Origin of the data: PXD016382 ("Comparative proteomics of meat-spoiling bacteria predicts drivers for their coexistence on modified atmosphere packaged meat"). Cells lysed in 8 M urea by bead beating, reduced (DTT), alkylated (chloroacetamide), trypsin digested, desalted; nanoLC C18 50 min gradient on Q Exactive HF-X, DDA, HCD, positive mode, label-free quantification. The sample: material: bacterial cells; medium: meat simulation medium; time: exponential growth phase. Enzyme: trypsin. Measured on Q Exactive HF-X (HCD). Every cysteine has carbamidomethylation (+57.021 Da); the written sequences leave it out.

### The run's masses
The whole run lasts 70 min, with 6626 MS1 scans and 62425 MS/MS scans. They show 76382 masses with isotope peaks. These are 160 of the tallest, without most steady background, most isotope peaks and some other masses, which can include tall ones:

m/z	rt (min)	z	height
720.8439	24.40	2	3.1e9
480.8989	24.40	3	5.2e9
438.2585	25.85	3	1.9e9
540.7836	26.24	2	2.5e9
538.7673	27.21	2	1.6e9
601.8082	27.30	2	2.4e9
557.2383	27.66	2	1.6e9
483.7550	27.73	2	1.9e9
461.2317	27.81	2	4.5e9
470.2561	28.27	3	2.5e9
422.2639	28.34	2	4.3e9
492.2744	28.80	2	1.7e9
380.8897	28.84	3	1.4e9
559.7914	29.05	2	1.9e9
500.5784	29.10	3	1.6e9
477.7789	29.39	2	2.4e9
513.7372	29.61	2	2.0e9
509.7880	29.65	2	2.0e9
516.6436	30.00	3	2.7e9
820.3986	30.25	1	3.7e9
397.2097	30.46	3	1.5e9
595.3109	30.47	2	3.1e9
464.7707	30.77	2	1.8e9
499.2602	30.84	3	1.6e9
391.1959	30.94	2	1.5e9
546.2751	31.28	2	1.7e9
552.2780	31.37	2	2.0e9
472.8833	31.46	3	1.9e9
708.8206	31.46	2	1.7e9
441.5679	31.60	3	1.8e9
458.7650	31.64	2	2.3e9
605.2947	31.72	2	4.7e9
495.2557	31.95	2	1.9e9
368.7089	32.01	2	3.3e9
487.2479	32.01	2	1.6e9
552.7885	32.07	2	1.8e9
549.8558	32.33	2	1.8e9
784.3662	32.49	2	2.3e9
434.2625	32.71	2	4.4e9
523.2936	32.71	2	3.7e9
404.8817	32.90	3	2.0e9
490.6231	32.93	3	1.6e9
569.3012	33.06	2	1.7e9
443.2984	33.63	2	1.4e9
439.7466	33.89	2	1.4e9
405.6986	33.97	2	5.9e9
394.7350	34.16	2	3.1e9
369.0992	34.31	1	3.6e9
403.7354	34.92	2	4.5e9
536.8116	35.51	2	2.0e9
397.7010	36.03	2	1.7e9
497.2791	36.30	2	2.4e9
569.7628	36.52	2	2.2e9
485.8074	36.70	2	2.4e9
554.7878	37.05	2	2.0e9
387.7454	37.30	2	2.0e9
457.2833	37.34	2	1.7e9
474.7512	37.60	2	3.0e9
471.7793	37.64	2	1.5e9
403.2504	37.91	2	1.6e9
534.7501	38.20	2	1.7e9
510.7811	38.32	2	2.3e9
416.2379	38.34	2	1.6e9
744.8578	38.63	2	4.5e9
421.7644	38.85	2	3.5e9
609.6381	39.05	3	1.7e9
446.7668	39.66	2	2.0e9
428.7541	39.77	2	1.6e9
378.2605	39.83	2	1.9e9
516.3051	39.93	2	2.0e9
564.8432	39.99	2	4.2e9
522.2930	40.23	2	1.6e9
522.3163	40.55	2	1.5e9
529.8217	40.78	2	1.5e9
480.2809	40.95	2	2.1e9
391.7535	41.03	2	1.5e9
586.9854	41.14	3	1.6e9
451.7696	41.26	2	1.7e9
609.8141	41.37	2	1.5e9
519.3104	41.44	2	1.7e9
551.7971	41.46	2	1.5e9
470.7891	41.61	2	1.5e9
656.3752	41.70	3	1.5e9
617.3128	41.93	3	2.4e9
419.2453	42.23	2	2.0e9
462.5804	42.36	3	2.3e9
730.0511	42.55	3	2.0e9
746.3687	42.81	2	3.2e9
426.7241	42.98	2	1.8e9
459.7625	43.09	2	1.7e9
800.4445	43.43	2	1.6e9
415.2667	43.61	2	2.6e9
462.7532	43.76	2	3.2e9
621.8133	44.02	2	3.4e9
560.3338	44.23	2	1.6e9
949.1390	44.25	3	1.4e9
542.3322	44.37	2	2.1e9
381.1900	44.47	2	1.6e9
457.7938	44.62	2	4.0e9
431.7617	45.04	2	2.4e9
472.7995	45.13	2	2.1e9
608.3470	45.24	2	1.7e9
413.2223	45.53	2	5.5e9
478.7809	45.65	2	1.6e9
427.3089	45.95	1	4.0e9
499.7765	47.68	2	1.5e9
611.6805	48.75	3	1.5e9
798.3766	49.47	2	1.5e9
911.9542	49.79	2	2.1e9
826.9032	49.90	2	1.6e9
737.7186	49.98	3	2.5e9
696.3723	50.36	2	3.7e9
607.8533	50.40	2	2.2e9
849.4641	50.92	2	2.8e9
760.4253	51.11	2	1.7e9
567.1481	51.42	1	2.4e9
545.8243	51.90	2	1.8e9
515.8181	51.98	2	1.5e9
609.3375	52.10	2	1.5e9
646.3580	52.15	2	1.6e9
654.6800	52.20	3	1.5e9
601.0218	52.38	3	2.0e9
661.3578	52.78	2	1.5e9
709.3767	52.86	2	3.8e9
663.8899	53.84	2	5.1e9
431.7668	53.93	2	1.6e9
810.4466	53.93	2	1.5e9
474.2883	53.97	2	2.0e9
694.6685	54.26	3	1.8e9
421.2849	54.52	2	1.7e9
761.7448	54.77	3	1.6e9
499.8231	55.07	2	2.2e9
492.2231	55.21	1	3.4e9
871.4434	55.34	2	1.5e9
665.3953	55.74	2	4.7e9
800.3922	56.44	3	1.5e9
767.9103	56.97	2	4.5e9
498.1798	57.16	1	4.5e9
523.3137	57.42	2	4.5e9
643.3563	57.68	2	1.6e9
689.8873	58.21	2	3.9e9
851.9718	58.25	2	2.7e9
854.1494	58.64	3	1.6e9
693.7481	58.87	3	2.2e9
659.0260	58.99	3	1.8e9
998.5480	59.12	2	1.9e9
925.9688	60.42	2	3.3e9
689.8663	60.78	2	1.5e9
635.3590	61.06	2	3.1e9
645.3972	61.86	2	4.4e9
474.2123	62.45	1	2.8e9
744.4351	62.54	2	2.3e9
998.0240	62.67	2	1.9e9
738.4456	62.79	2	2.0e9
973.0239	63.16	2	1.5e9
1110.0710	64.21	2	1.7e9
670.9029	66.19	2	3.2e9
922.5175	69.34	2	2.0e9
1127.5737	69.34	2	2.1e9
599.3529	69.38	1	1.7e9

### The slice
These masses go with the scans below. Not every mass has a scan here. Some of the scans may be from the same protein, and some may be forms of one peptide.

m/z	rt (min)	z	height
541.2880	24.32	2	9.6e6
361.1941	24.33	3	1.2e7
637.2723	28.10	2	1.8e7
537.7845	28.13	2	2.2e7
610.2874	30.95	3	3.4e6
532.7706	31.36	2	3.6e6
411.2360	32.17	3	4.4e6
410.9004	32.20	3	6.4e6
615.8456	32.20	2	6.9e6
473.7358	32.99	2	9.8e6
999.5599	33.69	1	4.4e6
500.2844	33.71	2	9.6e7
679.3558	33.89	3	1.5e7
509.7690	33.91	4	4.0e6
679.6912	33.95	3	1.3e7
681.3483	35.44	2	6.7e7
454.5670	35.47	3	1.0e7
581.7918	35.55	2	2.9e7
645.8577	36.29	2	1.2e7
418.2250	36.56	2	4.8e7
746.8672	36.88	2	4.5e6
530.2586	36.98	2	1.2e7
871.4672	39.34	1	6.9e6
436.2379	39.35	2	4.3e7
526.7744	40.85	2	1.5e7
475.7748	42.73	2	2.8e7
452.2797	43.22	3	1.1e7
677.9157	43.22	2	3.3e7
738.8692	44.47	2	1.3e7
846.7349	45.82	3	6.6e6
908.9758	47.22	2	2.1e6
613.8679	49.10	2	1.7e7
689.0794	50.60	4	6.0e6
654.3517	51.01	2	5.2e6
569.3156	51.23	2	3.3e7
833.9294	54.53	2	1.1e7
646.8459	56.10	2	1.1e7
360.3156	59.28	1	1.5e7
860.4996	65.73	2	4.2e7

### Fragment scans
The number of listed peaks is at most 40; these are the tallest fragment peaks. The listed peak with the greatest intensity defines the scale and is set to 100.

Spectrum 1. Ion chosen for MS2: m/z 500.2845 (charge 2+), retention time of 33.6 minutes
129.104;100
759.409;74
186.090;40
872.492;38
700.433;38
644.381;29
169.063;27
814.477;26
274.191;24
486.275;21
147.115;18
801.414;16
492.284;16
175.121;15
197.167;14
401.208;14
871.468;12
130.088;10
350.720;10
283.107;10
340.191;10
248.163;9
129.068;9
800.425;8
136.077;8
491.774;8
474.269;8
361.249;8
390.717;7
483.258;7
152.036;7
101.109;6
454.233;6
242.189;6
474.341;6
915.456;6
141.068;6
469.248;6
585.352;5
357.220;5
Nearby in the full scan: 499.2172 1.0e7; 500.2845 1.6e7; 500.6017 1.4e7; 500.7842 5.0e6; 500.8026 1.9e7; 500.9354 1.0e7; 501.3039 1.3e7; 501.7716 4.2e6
Assignment: GQNPELLTK
Certainty: 90%
Also possible: none
Ions assigned: {"147.115": "y1", "248.163": "y2", "361.249": "y3", "700.433": "y6", "350.720": "y6²⁺", "814.477": "y7", "186.090": "b2", "129.104": "y1-H2O", "130.088": "y1-NH3", "169.063": "b2-NH3", "283.107": "b3-NH3", "491.774": "p-NH3²⁺", "340.191": "int. PEL", "454.233": "int. NPEL", "101.109": "K immonium"}
Probable co-eluting peptide: KIDGIAEVR, 2+, precursor 500.80. Ions: y1 175.121, b2 242.189, y2 274.191, b3 357.220, y6 644.381, y7 759.409, y8 872.492

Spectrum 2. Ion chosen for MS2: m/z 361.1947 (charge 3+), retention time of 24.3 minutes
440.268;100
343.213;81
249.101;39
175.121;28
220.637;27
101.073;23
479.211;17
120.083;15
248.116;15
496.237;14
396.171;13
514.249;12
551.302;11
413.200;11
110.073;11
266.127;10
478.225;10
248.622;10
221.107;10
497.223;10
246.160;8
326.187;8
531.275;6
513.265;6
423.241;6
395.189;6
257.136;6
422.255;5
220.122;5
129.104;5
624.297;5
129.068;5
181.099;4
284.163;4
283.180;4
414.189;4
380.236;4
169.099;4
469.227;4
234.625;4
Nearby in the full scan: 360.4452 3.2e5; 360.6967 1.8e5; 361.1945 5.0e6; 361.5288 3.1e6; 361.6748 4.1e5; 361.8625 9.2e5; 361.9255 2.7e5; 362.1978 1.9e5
Assignment: QHFTQPPAR
Certainty: 99%
Also possible: none
Ions assigned: {"175.121": "y1", "246.160": "y2", "343.213": "y3", "440.268": "y4", "220.637": "y4²⁺", "266.127": "b2", "413.200": "b3", "514.249": "b4", "326.187": "y3-NH3", "422.255": "y4-H2O", "423.241": "y4-NH3", "551.302": "y5-NH3", "248.116": "b2-H2O", "249.101": "b2-NH3", "395.189": "b3-H2O", "396.171": "b3-NH3", "496.237": "b4-H2O", "497.223": "b4-NH3", "248.622": "b4-H2O²⁺", "624.297": "b5-H2O", "101.073": "a1", "169.099": "int. PA", "110.073": "H immonium", "120.083": "F immonium"}

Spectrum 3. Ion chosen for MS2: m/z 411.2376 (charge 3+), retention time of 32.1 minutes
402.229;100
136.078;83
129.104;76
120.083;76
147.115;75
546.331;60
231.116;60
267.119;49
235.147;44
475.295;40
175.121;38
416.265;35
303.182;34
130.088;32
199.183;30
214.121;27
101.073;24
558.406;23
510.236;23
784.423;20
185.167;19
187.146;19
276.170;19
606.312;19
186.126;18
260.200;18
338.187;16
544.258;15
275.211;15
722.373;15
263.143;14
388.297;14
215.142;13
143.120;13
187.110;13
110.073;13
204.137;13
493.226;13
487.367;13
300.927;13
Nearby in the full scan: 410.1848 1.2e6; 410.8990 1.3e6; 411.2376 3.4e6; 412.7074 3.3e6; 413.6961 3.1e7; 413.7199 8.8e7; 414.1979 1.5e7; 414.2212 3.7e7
Assignment: NTDDVQAVIKK picked at isotope +1
Certainty: 90%
Also possible: none
Ions assigned: {"147.115": "y1", "275.211": "y2", "388.297": "y3", "487.367": "y4", "558.406": "y5", "129.104": "y1-H2O", "130.088": "y1-NH3", "101.073": "Q immonium"}

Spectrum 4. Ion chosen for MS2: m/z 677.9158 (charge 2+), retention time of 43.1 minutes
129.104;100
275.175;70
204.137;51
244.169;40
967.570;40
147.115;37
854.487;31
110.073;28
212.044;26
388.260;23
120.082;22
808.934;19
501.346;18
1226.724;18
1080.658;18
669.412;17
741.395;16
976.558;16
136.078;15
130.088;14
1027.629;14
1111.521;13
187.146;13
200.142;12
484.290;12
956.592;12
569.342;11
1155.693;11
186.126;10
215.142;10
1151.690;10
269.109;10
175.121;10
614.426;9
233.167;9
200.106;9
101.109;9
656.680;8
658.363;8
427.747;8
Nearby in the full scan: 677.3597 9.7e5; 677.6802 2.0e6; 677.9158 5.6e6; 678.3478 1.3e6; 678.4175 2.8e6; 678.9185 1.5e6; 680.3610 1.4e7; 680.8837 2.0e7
Assignment: KAQANDIILIAGK
Certainty: 99%
Also possible: none
Ions assigned: {"147.115": "y1", "204.137": "y2", "275.175": "y3", "388.260": "y4", "501.346": "y5", "614.426": "y6", "956.592": "y9", "1027.629": "y10", "1155.693": "y11", "1226.724": "y12", "200.142": "b2", "741.395": "b7", "854.487": "b8", "427.747": "b8²⁺", "967.570": "b9", "484.290": "b9²⁺", "1080.658": "b10", "1151.690": "b11", "129.104": "y1-H2O", "130.088": "y1-NH3", "186.126": "y2-H2O", "569.342": "y11-H2O²⁺", "101.109": "a1", "200.106": "int. AQ"}

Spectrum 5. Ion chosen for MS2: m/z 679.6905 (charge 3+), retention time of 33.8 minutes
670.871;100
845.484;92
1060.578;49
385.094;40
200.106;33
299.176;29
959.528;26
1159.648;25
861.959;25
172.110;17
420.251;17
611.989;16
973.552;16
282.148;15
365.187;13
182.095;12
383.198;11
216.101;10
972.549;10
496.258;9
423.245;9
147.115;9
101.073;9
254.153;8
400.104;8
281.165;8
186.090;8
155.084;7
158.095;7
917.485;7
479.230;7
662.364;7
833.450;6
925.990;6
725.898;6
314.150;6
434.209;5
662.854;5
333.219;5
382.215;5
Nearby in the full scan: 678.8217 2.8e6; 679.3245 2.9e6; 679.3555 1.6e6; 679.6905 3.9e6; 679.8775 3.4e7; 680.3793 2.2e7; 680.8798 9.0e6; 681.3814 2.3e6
Assignment: NAQGSQDAHEAIRPSSVLR picked at isotope +1
Certainty: 60%
Also possible: none
Ions assigned: {"725.898": "y13²⁺", "833.450": "y15²⁺", "861.959": "y16²⁺", "925.990": "y17²⁺", "186.090": "b2", "314.150": "b3", "158.095": "a2", "101.073": "Q immonium"}

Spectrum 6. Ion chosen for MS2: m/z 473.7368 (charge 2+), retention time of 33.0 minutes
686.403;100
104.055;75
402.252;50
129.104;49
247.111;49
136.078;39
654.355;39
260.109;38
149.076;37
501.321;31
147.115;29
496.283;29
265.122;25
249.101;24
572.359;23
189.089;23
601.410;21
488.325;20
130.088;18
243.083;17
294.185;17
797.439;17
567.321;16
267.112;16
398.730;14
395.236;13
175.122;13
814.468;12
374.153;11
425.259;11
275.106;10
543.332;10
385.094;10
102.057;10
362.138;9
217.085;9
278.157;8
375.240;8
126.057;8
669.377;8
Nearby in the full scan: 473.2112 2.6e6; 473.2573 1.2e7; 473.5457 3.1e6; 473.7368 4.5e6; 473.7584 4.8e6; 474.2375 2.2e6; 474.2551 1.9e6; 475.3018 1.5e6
Assignment: EYSATTFK
Certainty: 99%
Also possible: none
Ions assigned: {"147.115": "y1", "294.185": "y2", "395.236": "y3", "496.283": "y4", "567.321": "y5", "654.355": "y6", "129.104": "y1-H2O", "130.088": "y1-NH3", "275.106": "b2-H2O", "362.138": "b3-H2O", "102.057": "a1", "265.122": "a2", "136.078": "Y immonium"}
Probable co-eluting peptide: MQNAVGLGR, 2+, precursor 473.26. Ions: y1 175.122, b2 260.109, b3 374.153, y4 402.252, y5 501.321, y6 572.359, y7 686.403, y8 814.468

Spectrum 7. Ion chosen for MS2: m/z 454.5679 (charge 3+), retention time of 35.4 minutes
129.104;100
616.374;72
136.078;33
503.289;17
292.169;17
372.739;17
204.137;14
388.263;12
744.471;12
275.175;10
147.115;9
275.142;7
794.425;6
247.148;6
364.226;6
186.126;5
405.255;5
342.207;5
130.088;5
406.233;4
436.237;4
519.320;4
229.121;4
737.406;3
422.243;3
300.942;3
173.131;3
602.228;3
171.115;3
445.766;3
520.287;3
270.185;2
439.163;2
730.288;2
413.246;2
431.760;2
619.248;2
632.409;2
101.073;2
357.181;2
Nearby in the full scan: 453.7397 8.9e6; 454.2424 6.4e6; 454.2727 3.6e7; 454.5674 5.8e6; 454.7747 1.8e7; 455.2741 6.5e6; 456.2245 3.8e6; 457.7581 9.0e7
Assignment: GHEDYQIIGTTK
Certainty: 99%
Also possible: none
Ions assigned: {"147.115": "y1", "406.233": "y4", "519.320": "y5", "632.409": "y6", "439.163": "b4", "602.228": "b5", "730.288": "b6", "129.104": "y1-H2O", "130.088": "y1-NH3", "101.073": "Q immonium", "136.078": "Y immonium"}

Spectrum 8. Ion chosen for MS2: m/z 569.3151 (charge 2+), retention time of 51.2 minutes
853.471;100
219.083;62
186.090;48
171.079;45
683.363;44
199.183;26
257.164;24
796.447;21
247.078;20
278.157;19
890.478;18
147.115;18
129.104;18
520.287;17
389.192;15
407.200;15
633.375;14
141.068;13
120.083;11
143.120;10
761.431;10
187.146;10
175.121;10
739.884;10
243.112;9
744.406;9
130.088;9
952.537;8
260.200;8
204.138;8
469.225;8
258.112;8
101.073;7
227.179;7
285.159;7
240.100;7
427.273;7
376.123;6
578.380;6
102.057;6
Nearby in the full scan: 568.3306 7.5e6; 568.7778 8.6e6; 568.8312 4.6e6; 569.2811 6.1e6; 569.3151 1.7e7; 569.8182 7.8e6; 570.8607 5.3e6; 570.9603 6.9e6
Assignment: GGAVGLITYMR
Certainty: 99%
Also possible: none
Ions assigned: {"175.121": "y1", "469.225": "y3", "683.363": "y5", "796.447": "y6", "853.471": "y7", "952.537": "y8", "186.090": "b3", "285.159": "b4", "257.164": "a4"}
Probable co-eluting peptide: DMEQIIEMK, 2+, precursor 568.78. Ions: y1 147.115, b2 247.078, y2 278.157, b3 376.123, y3 407.200, y4 520.287, y5 633.375, y6 761.431, y7 890.478

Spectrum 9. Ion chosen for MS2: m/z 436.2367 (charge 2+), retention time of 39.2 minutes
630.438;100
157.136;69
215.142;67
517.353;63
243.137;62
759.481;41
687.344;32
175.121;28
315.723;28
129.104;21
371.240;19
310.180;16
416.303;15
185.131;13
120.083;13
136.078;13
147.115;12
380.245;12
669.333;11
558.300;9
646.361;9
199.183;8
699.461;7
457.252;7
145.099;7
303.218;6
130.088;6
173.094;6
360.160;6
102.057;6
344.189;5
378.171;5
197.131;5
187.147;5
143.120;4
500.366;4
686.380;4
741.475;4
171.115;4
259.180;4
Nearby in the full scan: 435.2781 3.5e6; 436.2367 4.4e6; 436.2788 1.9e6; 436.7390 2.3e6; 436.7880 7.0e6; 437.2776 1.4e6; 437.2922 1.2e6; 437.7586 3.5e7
Assignment: AIETFYK
Certainty: 99%
Also possible: none
Ions assigned: {"147.115": "y1", "310.180": "y2", "457.252": "y3", "558.300": "y4", "687.344": "y5", "185.131": "b2", "129.104": "y1-H2O", "130.088": "y1-NH3", "669.333": "y5-H2O", "157.136": "a2", "344.189": "int. IET", "360.160": "int. ETF-H2O", "378.171": "int. ETF", "102.057": "E immonium", "120.083": "F immonium", "136.078": "Y immonium"}

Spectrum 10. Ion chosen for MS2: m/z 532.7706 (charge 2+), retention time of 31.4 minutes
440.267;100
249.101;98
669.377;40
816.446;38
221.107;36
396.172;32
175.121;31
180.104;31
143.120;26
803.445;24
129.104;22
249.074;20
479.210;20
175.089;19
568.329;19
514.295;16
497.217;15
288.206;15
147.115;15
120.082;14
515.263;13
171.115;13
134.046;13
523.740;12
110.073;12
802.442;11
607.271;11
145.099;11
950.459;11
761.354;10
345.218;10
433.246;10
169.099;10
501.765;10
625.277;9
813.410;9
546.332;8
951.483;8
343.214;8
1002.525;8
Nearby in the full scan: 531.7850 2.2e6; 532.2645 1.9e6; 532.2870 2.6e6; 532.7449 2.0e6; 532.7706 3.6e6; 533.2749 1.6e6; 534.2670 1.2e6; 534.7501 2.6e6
Compared with scan 2, this peptide measures about 17.04 Da lighter. Recurring here: that scan's y1, y3 and y4. Moved by the same mass: scan 2's b3 to 396.172, b4 to 497.217.
Assignment: [-17.0265]-QHFTQPPAR
Certainty: 90%
Also possible: none
Ions assigned: {"175.121": "y1", "343.214": "y3", "440.267": "y4", "568.329": "y5", "669.377": "y6", "816.446": "y7", "249.101": "b2", "396.172": "b3", "497.217": "b4", "625.277": "b5", "479.210": "b4-H2O", "607.271": "b5-H2O", "221.107": "a2", "169.099": "int. PA", "110.073": "H immonium", "120.082": "F immonium"}

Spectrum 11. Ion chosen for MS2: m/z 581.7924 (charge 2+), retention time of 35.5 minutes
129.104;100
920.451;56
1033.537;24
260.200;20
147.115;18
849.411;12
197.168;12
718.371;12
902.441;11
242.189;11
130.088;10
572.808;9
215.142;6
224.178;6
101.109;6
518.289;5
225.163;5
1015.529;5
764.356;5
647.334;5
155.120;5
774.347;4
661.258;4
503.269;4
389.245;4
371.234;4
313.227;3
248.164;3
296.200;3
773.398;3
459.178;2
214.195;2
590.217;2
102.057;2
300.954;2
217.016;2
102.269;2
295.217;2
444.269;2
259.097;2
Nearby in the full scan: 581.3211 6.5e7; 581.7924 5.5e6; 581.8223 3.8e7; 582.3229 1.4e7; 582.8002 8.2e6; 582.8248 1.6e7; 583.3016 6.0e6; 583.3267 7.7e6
Assignment: EIGVTCPVCK
Certainty: 99%
Also possible: none
Ions assigned: {"147.115": "y1", "503.269": "y4", "764.356": "y6", "920.451": "y8", "1033.537": "y9", "129.104": "y1-H2O", "130.088": "y1-NH3", "902.441": "y8-H2O", "1015.529": "y9-H2O", "102.057": "a1", "215.142": "a2", "371.234": "int. IGVT", "101.109": "K immonium"}
Probable co-eluting peptide: KLAMAEEELK, 2+, precursor 581.32. Ions: b2 242.189, y2 260.200, b3 313.227, y3 389.245, b4 444.269, y4 518.289, y5 647.334, y6 718.371, b7 773.398, y7 849.411

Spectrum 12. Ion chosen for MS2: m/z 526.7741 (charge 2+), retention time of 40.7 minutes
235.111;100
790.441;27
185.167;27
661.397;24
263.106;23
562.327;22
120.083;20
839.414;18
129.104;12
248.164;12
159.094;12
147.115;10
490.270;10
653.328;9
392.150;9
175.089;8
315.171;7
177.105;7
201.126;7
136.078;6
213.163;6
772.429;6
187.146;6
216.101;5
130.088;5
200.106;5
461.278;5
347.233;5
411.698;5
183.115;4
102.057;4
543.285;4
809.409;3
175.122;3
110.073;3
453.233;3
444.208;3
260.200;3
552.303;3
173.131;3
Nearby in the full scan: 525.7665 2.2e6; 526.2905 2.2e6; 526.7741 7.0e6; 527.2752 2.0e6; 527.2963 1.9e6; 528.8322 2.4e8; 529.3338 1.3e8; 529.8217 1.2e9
Assignment: DFEVTNVTK
Certainty: 99%
Also possible: none
Ions assigned: {"147.115": "y1", "248.164": "y2", "347.233": "y3", "461.278": "y4", "562.327": "y5", "661.397": "y6", "790.441": "y7", "263.106": "b2", "392.150": "b3", "129.104": "y1-H2O", "130.088": "y1-NH3", "772.429": "y7-H2O", "235.111": "a2", "173.131": "int. VT-CO", "183.115": "int. VT-H2O", "201.126": "int. VT", "216.101": "int. TN", "315.171": "int. VTN", "102.057": "E immonium", "120.083": "F immonium"}

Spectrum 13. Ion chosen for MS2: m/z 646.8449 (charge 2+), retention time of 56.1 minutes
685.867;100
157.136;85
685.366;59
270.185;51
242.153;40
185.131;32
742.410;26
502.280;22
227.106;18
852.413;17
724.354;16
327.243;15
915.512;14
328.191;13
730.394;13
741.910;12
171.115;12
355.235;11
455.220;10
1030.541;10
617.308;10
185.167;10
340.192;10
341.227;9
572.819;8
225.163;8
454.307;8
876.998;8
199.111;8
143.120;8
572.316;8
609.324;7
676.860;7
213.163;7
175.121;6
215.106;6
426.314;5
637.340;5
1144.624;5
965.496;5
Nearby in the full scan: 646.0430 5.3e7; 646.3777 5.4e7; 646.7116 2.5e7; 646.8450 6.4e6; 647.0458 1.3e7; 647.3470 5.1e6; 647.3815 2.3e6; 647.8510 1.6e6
Assignment: VDLLQN[+0.9840]GVMFR
Certainty: 90%
Also possible: none
Ions assigned: {"175.121": "y1", "609.324": "y5", "724.354": "y6", "852.413": "y7", "965.496": "y8", "215.106": "b2", "328.191": "b3"}

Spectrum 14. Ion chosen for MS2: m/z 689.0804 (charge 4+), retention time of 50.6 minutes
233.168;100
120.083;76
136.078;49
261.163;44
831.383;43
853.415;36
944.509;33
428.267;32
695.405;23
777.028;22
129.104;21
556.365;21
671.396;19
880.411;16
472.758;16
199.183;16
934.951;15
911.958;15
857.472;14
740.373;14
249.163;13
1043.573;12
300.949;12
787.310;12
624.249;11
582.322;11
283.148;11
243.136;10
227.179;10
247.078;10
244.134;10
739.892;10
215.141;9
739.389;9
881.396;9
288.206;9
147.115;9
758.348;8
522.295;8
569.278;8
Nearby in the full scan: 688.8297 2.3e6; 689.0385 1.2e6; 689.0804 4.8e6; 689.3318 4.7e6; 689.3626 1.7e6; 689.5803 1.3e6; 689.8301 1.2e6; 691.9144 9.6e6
Assignment: IFYGCDKYPECEFVSWDKPVGR picked at isotope +1
Certainty: 70%
Also possible: LFYGCDKYPECEFVSWDKPVGR picked at isotope +1 (30%)
Ions assigned for the first candidate: {"428.267": "y4", "556.365": "y5", "671.396": "y6", "857.472": "y7", "944.509": "y8", "472.758": "y8²⁺", "1043.573": "y9", "522.295": "y9²⁺", "740.373": "y12²⁺", "853.415": "y14²⁺", "569.278": "y14³⁺", "934.951": "y15²⁺", "777.028": "y19³⁺", "831.383": "y20³⁺", "880.411": "y21³⁺", "261.163": "b2", "233.168": "a2", "244.134": "int. DK", "120.083": "F immonium", "136.078": "Y immonium"}

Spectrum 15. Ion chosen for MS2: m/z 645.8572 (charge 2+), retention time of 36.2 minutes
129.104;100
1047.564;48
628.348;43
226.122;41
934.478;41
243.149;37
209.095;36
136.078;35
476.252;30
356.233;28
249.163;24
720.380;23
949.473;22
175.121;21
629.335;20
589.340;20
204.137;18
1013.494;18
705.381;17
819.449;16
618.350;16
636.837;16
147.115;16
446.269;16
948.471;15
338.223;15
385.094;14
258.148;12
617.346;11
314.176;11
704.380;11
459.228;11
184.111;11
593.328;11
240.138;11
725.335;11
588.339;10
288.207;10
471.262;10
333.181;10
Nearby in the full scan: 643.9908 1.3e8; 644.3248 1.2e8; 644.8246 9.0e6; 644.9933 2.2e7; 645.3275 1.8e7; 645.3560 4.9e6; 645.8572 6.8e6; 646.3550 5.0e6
Assignment: none found

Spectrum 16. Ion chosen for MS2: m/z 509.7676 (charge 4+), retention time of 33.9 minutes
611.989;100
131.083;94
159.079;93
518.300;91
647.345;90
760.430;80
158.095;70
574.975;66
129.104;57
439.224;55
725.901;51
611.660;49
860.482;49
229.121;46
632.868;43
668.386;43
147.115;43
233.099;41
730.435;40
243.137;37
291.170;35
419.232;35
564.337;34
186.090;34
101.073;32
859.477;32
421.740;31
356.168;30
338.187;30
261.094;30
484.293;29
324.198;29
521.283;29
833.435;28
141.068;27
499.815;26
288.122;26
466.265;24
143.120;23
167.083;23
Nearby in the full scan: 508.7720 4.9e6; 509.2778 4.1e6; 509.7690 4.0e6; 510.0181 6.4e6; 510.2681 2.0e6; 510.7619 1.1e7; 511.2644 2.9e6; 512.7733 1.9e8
Assignment: NAQGSQDAHEAIRPSSVLR
Certainty: 90%
Also possible: none
Ions assigned: {"499.815": "y9²⁺", "564.337": "y10²⁺", "632.868": "y11²⁺", "668.386": "y12²⁺", "725.901": "y13²⁺", "574.975": "y16³⁺", "186.090": "b2", "158.095": "a2", "101.073": "Q immonium"}
Probable co-eluting peptide: EMLEVQSGK, 2+, precursor 510.76. Ions: y1 147.115, b2 261.094, y3 291.170, y4 419.232, y5 518.300, y6 647.345, y7 760.430

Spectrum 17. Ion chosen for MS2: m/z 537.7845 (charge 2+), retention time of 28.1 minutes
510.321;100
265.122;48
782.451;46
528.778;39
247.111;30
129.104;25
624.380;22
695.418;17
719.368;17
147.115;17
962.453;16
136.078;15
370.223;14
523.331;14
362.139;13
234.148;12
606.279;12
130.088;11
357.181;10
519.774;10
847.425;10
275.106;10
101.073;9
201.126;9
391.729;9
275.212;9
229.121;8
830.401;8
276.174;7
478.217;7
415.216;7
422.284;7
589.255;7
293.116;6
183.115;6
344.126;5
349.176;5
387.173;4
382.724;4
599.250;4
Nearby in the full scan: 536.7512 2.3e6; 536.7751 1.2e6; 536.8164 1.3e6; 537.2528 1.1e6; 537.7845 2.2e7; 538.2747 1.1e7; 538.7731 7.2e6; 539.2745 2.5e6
Against scan 6, the neutral mass is about 128.10 Da heavier. The peaks in common include that scan's y1. Shifted by that mass: scan 6's y2 to 422.284 (y3 here), y3 to 523.331 (y4 here), y4 to 624.380 (y5 here), y5 to 695.418 (y6 here), y6 to 782.451 (y7 here).
Assignment: EYSATTFKK
Certainty: 99%
Also possible: none
Ions assigned: {"147.115": "y1", "275.212": "y2", "422.284": "y3", "523.331": "y4", "624.380": "y5", "695.418": "y6", "782.451": "y7", "391.729": "y7²⁺", "293.116": "b2", "129.104": "y1-H2O", "130.088": "y1-NH3", "382.724": "y7-H2O²⁺", "275.106": "b2-H2O", "362.139": "b3-H2O", "265.122": "a2", "528.778": "p-H2O²⁺", "276.174": "int. FK", "136.078": "Y immonium"}
Probable co-eluting peptide: LDQLQEDSK, 2+, precursor 538.27. Ions: b2 229.121, y2 234.148, y3 349.176, b3 357.181, y4 478.217, y5 606.279, y6 719.368, y7 847.425, y8 962.453

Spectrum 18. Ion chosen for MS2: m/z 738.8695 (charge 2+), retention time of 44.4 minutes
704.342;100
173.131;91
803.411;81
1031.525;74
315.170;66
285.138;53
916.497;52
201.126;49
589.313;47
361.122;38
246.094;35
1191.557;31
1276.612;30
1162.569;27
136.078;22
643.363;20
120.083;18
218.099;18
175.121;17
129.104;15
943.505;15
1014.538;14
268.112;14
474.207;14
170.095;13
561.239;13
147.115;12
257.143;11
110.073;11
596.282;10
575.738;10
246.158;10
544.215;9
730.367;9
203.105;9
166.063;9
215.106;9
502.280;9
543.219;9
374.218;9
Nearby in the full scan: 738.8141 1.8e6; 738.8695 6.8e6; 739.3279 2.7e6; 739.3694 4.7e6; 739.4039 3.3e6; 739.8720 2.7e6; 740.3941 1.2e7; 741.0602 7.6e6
Assignment: SINMDLVDSQQAR
Certainty: 99%
Also possible: none
Ions assigned: {"175.121": "y1", "246.158": "y2", "374.218": "y3", "502.280": "y4", "589.313": "y5", "704.342": "y6", "803.411": "y7", "916.497": "y8", "1031.525": "y9", "1162.569": "y10", "1276.612": "y11", "201.126": "b2", "315.170": "b3", "561.239": "b5", "544.215": "b5-NH3", "173.131": "a2", "215.106": "int. VD", "218.099": "int. NM-CO", "246.094": "int. NM", "361.122": "int. NMD", "474.207": "int. INMD"}

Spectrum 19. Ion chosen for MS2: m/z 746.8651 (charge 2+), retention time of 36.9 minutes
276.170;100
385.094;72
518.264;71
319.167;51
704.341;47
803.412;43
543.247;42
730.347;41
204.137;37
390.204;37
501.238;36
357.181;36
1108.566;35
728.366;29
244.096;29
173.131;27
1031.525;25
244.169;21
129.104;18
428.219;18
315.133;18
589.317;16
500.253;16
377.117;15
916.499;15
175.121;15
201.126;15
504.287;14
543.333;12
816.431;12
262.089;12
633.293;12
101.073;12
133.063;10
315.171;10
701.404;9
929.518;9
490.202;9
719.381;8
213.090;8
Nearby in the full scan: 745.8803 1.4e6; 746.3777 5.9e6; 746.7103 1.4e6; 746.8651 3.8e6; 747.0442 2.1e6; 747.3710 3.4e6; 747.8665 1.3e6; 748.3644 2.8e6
Against scan 18, the neutral mass is about 15.99 Da heavier. Recurring here: that scan's b2, b3, y1, y5, y6, y7, y8 and y9.
Assignment: SINM[+15.9949]DLVDSQQAR
Certainty: 99%
Also possible: none
Ions assigned: {"175.121": "y1", "589.317": "y5", "704.341": "y6", "803.412": "y7", "916.499": "y8", "1031.525": "y9", "201.126": "b2", "315.171": "b3", "173.131": "a2", "101.073": "Q immonium"}

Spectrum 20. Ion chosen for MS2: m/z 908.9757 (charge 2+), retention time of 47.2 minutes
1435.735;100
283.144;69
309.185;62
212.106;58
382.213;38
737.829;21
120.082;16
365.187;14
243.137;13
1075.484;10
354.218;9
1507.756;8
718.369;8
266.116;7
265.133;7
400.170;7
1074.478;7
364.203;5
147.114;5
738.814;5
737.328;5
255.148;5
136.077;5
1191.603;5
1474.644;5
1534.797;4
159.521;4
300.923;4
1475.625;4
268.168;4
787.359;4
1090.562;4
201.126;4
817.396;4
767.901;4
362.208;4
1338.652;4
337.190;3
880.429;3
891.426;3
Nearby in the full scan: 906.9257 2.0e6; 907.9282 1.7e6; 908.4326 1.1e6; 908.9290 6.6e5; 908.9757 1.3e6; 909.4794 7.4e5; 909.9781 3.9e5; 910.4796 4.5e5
Assignment: NPAVPFTTSSLQQEAAR
Certainty: 90%
Also possible: none
Ions assigned: {"1090.562": "y10", "1191.603": "y11", "1435.735": "y13", "718.369": "y13²⁺", "1534.797": "y14", "767.901": "y14²⁺", "212.106": "b2", "283.144": "b3", "382.213": "b4", "265.133": "b3-H2O", "266.116": "b3-NH3", "364.203": "b4-H2O", "365.187": "b4-NH3", "255.148": "a3", "354.218": "a4", "201.126": "int. SL", "268.168": "int. PAV", "120.082": "F immonium"}

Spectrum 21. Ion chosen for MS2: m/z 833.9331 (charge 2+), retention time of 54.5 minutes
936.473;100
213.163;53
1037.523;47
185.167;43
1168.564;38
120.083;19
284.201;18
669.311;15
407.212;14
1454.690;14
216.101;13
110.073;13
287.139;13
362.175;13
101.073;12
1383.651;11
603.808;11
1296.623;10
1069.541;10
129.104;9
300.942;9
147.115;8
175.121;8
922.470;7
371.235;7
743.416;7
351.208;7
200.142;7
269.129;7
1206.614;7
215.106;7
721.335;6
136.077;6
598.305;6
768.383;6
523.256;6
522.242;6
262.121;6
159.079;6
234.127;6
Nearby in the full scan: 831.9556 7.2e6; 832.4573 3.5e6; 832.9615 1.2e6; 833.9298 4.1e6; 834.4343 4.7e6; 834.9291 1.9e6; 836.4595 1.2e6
Assignment: LVASQMTPAVFDTMR
Certainty: 99%
Also possible: none
Ions assigned: {"175.121": "y1", "407.212": "y3", "522.242": "y4", "669.311": "y5", "768.383": "y6", "936.473": "y8", "1037.523": "y9", "1168.564": "y10", "1296.623": "y11", "1383.651": "y12", "1454.690": "y13", "213.163": "b2", "284.201": "b3", "371.235": "b4", "185.167": "a2", "159.079": "int. AS", "216.101": "int. SQ", "269.129": "int. ASQ-H2O", "287.139": "int. ASQ", "362.175": "int. VFD", "101.073": "Q immonium", "120.083": "F immonium"}

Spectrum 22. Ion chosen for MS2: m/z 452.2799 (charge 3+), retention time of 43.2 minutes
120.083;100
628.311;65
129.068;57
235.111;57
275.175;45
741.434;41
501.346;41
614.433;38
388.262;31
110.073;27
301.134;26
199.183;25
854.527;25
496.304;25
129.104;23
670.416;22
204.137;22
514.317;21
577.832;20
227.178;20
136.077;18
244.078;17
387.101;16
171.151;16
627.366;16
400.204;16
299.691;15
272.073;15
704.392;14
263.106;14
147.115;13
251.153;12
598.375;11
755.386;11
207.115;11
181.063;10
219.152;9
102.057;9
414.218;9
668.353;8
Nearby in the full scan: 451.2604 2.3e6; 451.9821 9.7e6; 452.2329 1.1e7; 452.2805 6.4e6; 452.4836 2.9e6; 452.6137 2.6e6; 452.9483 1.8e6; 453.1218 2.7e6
Same neutral mass as scan 4, in a different charge state and at about the same time. The peaks in common include that scan's y1, y2, y3, y4, y5 and y6.
Assignment: KAQANDIILIAGK
Certainty: 99%
Also possible: none
Ions assigned: {"147.115": "y1", "204.137": "y2", "275.175": "y3", "388.262": "y4", "501.346": "y5", "614.433": "y6", "514.317": "y10²⁺", "628.311": "b6", "129.104": "y1-H2O"}

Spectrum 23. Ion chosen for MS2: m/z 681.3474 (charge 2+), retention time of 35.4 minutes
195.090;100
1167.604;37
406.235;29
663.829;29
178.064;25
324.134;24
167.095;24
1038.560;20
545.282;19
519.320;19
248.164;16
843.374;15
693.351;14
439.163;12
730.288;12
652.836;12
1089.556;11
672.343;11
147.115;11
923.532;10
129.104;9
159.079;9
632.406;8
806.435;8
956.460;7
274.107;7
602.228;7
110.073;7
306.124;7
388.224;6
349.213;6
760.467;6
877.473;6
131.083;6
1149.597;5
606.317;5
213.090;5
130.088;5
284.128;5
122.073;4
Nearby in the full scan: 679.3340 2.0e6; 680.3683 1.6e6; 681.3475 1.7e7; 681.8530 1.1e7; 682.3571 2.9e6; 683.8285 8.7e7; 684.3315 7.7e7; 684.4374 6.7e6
Same neutral mass as scan 7, in a different charge state and at about the same time. The peaks in common include that scan's b4, b5, b6, y1, y4, y5 and y6.
Assignment: GHEDYQIIGTTK
Certainty: 99%
Also possible: none
Ions assigned: {"147.115": "y1", "248.164": "y2", "349.213": "y3", "406.235": "y4", "519.320": "y5", "632.406": "y6", "760.467": "y7", "923.532": "y8", "1038.560": "y9", "1167.604": "y10", "652.836": "y11²⁺", "195.090": "b2", "324.134": "b3", "439.163": "b4", "602.228": "b5", "730.288": "b6", "843.374": "b7", "956.460": "b8", "129.104": "y1-H2O", "130.088": "y1-NH3", "388.224": "y4-H2O", "1149.597": "y10-H2O", "306.124": "b3-H2O", "167.095": "a2", "672.343": "p-H2O²⁺", "110.073": "H immonium"}
Probable co-eluting peptide: SADPDALSGVDSTK, 2+, precursor 681.83. Ions: b2 159.079, b3 274.107, y6 606.317, y7 693.351, y8 806.435, y9 877.473, y11 1089.556

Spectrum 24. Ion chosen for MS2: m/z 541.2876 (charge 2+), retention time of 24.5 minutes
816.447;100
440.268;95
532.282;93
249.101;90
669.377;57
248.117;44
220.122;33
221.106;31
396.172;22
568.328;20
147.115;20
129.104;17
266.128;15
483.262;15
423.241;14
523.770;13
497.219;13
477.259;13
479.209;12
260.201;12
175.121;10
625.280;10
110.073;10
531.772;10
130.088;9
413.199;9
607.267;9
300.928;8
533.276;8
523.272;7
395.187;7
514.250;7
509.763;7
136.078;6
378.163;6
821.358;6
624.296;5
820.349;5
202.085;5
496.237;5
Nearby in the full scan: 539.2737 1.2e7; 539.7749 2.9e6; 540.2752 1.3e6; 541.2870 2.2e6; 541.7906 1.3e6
Same neutral mass as scan 2, in a different charge state and at about the same time. Shared peaks include that scan's b2, b3, b4, y1 and y4.
Assignment: QHFTQPPAR
Certainty: 99%
Also possible: none
Ions assigned: {"175.121": "y1", "440.268": "y4", "568.328": "y5", "669.377": "y6", "816.447": "y7", "477.259": "y8²⁺", "266.128": "b2", "413.199": "b3", "514.250": "b4", "423.241": "y4-NH3", "248.117": "b2-H2O", "249.101": "b2-NH3", "395.187": "b3-H2O", "396.172": "b3-NH3", "496.237": "b4-H2O", "497.219": "b4-NH3", "624.296": "b5-H2O", "625.280": "b5-NH3", "532.282": "p-H2O²⁺", "110.073": "H immonium"}

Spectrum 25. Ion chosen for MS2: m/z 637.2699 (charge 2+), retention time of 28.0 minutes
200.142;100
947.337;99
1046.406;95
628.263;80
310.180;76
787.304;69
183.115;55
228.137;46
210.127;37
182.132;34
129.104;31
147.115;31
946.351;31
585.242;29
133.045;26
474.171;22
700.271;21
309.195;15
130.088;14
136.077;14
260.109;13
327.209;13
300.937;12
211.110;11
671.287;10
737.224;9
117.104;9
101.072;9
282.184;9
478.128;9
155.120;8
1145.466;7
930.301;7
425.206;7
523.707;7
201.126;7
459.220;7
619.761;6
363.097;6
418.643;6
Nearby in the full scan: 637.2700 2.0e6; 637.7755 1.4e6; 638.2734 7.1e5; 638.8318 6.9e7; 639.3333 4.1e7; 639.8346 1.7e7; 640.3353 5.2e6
Assignment: QVVCSDCDYK
Certainty: 99%
Also possible: none
Ions assigned: {"147.115": "y1", "310.180": "y2", "425.206": "y3", "585.242": "y4", "700.271": "y5", "787.304": "y6", "947.337": "y7", "474.171": "y7²⁺", "1046.406": "y8", "523.707": "y8²⁺", "1145.466": "y9", "228.137": "b2", "327.209": "b3", "129.104": "y1-H2O", "130.088": "y1-NH3", "930.301": "y7-NH3", "210.127": "b2-H2O", "211.110": "b2-NH3", "309.195": "b3-H2O", "671.287": "b6-H2O", "946.351": "b8-H2O", "101.072": "a1", "200.142": "a2", "628.263": "p-H2O²⁺", "260.109": "int. VC", "478.128": "int. SDCD", "133.045": "C(cam) immonium", "136.077": "Y immonium"}

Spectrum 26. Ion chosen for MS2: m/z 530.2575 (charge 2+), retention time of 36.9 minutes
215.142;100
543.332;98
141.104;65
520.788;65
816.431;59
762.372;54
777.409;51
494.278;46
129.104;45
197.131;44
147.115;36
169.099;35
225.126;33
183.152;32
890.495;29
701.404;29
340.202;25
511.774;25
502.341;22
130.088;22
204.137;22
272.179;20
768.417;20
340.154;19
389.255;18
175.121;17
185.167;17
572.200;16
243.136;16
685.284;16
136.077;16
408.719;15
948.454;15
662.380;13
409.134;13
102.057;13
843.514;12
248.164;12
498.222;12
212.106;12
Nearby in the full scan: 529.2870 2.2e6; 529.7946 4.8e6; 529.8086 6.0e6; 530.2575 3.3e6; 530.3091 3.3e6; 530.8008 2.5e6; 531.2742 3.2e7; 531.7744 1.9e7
Assignment: CQ[-17.0265]HYLVEK
Certainty: 40%
Also possible: none
Ions assigned: {"147.115": "y1", "409.134": "b3", "572.200": "b4", "685.284": "b5", "130.088": "y1-NH3", "136.077": "Y immonium"}

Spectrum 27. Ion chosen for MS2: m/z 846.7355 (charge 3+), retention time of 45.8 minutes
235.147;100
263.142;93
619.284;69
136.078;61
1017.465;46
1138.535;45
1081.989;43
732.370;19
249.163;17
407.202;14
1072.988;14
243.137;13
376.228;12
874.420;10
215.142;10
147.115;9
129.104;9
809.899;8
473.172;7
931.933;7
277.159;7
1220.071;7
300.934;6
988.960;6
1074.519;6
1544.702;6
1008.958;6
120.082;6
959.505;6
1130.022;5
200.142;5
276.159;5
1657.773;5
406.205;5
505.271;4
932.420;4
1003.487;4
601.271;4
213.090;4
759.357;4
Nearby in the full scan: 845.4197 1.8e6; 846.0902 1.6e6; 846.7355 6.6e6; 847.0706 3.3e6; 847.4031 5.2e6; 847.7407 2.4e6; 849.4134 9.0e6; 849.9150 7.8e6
Assignment: VYIEGNDEGTEEKDNILPDMEK
Certainty: 99%
Also possible: none
Ions assigned: {"147.115": "y1", "276.159": "y2", "407.202": "y3", "619.284": "y5", "732.370": "y6", "959.505": "y8", "1074.519": "y9", "809.899": "y14²⁺", "874.420": "y15²⁺", "931.933": "y16²⁺", "988.960": "y17²⁺", "1017.465": "y18²⁺", "1081.989": "y19²⁺", "1138.535": "y20²⁺", "759.357": "y20³⁺", "1220.071": "y21²⁺", "263.142": "b2", "376.228": "b3", "505.271": "b4", "129.104": "y1-H2O", "601.271": "y5-H2O", "1008.958": "y18-NH3²⁺", "1072.988": "y19-H2O²⁺", "1130.022": "y20-NH3²⁺", "235.147": "a2", "213.090": "int. PD", "215.142": "int. IE-CO", "243.137": "int. IE", "249.163": "int. YI-CO", "277.159": "int. YI", "406.205": "int. YIE", "136.078": "Y immonium"}

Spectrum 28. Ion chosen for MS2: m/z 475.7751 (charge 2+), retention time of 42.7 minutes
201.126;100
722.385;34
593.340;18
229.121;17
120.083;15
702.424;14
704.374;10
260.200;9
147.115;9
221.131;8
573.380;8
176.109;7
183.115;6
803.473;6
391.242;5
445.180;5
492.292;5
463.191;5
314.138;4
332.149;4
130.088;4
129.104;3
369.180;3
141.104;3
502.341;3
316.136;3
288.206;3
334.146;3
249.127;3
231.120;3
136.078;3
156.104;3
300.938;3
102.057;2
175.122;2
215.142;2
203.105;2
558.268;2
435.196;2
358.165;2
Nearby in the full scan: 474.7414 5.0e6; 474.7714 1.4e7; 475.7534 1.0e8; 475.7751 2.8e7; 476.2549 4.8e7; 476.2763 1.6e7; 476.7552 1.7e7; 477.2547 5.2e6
Assignment: FTEATLIR
Certainty: 99%
Also possible: none
Ions assigned: {"175.122": "y1", "288.206": "y2", "502.341": "y4", "573.380": "y5", "702.424": "y6", "803.473": "y7", "249.127": "b2", "221.131": "a2", "102.057": "E immonium", "120.083": "F immonium"}
Probable co-eluting peptide: DLETTMIK, 2+, precursor 475.75. Ions: y1 147.115, b2 229.121, y2 260.200, b3 358.165, y3 391.242, y4 492.292, y5 593.340, y6 722.385

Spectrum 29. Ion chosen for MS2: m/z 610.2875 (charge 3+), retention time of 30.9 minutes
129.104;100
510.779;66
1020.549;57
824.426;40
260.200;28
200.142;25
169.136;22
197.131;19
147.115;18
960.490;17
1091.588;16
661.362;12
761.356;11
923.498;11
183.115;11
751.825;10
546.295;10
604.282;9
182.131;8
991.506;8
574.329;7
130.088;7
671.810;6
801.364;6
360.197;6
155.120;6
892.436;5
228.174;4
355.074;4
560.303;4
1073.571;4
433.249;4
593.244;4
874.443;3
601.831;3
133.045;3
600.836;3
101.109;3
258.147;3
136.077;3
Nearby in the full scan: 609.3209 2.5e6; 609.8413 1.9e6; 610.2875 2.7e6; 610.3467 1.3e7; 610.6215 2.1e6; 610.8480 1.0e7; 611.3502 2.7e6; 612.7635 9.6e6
Relative to scan 25, this peptide measures about 555.32 Da heavier. The peaks in common include scan 25's y1. Shifted by that mass, divided by the ion's charge: that scan's y7²⁺ to 751.825 (y12²⁺ here), y8²⁺ to 801.364 (y13²⁺ here).
Assignment: QVVCSDCDYKEAVQK
Certainty: 90%
Also possible: none
Ions assigned: {"147.115": "y1", "574.329": "y5", "433.249": "y7²⁺", "671.810": "y11²⁺", "751.825": "y12²⁺", "801.364": "y13²⁺", "129.104": "y1-H2O", "130.088": "y1-NH3", "258.147": "y2-NH3", "200.142": "a2", "604.282": "p-H2O³⁺", "101.109": "K immonium", "133.045": "C(cam) immonium", "136.077": "Y immonium"}

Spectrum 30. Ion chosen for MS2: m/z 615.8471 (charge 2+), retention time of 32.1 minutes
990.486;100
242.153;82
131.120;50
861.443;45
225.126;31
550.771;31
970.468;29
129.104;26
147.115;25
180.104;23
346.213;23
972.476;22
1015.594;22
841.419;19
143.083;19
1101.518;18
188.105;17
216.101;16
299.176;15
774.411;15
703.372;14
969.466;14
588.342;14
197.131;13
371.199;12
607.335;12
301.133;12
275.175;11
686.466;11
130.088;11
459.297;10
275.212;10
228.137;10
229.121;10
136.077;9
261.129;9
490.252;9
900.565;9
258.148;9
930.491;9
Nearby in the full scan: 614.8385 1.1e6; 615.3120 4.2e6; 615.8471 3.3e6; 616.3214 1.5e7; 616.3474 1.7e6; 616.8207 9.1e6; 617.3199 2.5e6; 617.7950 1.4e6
Assignment: NTDDVQAVIKK
Certainty: 99%
Also possible: none
Ions assigned: {"147.115": "y1", "275.212": "y2", "686.466": "y6", "900.565": "y8", "1015.594": "y9", "216.101": "b2", "129.104": "y1-H2O", "130.088": "y1-NH3", "188.105": "a2", "607.335": "p-NH3²⁺"}
Probable co-eluting peptide: LQESADELAQK, 2+, precursor 616.32. Ions: b2 242.153, y2 275.175, y3 346.213, b3 371.199, y4 459.297, y5 588.342, y6 703.372, y7 774.411, y8 861.443, y9 990.486

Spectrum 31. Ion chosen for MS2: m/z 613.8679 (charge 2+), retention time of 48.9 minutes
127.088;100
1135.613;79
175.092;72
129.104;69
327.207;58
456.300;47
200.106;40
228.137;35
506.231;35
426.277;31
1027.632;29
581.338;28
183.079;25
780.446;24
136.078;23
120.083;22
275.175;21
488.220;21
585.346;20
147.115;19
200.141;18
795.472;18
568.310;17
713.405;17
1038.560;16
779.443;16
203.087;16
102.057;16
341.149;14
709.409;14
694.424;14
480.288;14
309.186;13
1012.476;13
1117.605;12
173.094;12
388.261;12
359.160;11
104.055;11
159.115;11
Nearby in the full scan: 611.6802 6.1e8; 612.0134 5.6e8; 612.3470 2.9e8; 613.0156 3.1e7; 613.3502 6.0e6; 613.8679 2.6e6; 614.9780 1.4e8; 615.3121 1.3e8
Relative to scan 4, the neutral mass is about 128.10 Da lighter. Recurring here: scan 4's y1, y3, y4 and y10.
Assignment: AQANDIILIAGK
Certainty: 90%
Also possible: none
Ions assigned: {"147.115": "y1", "275.175": "y3", "388.261": "y4", "1027.632": "y10", "200.106": "b2", "129.104": "y1-H2O", "183.079": "b2-NH3"}

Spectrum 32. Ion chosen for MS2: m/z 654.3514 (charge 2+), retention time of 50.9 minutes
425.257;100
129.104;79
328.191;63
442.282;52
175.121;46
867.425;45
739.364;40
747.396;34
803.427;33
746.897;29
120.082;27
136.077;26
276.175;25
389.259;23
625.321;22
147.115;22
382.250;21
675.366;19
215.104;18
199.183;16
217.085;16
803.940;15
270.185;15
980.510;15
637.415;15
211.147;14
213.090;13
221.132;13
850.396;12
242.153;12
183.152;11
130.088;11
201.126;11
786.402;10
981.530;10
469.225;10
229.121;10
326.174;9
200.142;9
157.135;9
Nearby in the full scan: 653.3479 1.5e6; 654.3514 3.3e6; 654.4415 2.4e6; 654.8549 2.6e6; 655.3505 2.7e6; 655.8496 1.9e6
Relative to scan 13, this peptide measures about 15.01 Da heavier. The peaks in common include scan 13's b2, b3 and y1. Moved by the same mass: scan 13's y6 to 739.364, y7 to 867.425, y8 to 980.510.
Assignment: VDLLQNGVM[+15.9949]FR
Certainty: 99%
Also possible: none
Ions assigned: {"175.121": "y1", "469.225": "y3", "625.321": "y5", "739.364": "y6", "867.425": "y7", "980.510": "y8", "215.104": "b2", "328.191": "b3", "675.366": "y6-CH4SO", "803.427": "y7-CH4SO", "850.396": "y7-NH3", "120.082": "F immonium"}

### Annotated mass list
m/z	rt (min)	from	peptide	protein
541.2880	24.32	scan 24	QHFTQPPAR	topA
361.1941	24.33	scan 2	QHFTQPPAR	topA
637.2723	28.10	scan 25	QVVCSDCDYK	topA
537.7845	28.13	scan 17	EYSATTFKK	topA
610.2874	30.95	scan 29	QVVCSDCDYKEAVQK	topA
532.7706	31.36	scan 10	[-17.0265]-QHFTQPPAR	topA
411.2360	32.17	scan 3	NTDDVQAVIKK picked at isotope +1	topA
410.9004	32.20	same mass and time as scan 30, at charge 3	NTDDVQAVIKK	topA
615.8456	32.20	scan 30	NTDDVQAVIKK	topA
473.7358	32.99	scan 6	EYSATTFK	topA
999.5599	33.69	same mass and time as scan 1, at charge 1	GQNPELLTK	Amino acid ABC transporter substrate-binding protein/permease (A0AAW9K1D5)
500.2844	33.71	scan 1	GQNPELLTK	Amino acid ABC transporter substrate-binding protein/permease (A0AAW9K1D5)
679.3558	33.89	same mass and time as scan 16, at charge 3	NAQGSQDAHEAIRPSSVLR	topA
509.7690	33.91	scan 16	NAQGSQDAHEAIRPSSVLR	topA
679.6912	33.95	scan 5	NAQGSQDAHEAIRPSSVLR picked at isotope +1 (uncertain)	topA, if the peptide is right
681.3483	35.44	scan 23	GHEDYQIIGTTK	murE
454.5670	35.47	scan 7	GHEDYQIIGTTK	murE
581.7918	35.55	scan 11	EIGVTCPVCK	topA
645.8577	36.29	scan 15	no label	-
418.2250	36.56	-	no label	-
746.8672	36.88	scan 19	SINM[+15.9949]DLVDSQQAR	topA
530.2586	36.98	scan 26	CQ[-17.0265]HYLVEK (only a guess)	topA, if the peptide is right
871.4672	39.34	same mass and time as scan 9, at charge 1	AIETFYK	murE
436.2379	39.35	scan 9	AIETFYK	murE
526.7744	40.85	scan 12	DFEVTNVTK	topA
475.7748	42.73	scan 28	FTEATLIR	topA
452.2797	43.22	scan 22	KAQANDIILIAGK	murE
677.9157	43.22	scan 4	KAQANDIILIAGK	murE
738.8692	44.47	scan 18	SINMDLVDSQQAR	topA
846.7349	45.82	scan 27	VYIEGNDEGTEEKDNILPDMEK	topA
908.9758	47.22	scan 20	NPAVPFTTSSLQQEAAR	topA
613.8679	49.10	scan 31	AQANDIILIAGK	murE
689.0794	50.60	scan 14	IFYGCDKYPECEFVSWDKPVGR picked at isotope +1 (I or L uncertain)	topA
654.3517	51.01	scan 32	VDLLQNGVM[+15.9949]FR	topA
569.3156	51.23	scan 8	GGAVGLITYMR	topA
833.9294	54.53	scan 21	LVASQMTPAVFDTMR	topA
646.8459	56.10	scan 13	VDLLQN[+0.9840]GVMFR	topA
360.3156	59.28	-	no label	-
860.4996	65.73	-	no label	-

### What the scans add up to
- Scans 2, 3, 6, 8, 10, 11, 12, 13, 14, 16, 17, 18, 19, 20, 21, 24, 25, 27, 28, 29, 30 and 32: 17 peptides of DNA topoisomerase 1 (topA, A0AAW9K402). These scans cover residues 128-140, 221-231, 236-244, 250-266, 291-301, 326-334, 337-355, 379-404, 418-439, 452-468, 615-624, 638-659 and 678-692 of its 692 residues. Scans 5 and 26 may belong here too.
- Scans 4, 7, 9, 22, 23 and 31: 4 peptides of UDP-N-acetylmuramoyl-L-alanyl-D-glutamate--2,6-diaminopimelate ligase (murE, A0AAW9JXV3). These scans cover residues 449-473 and 485-491 of its 491 residues.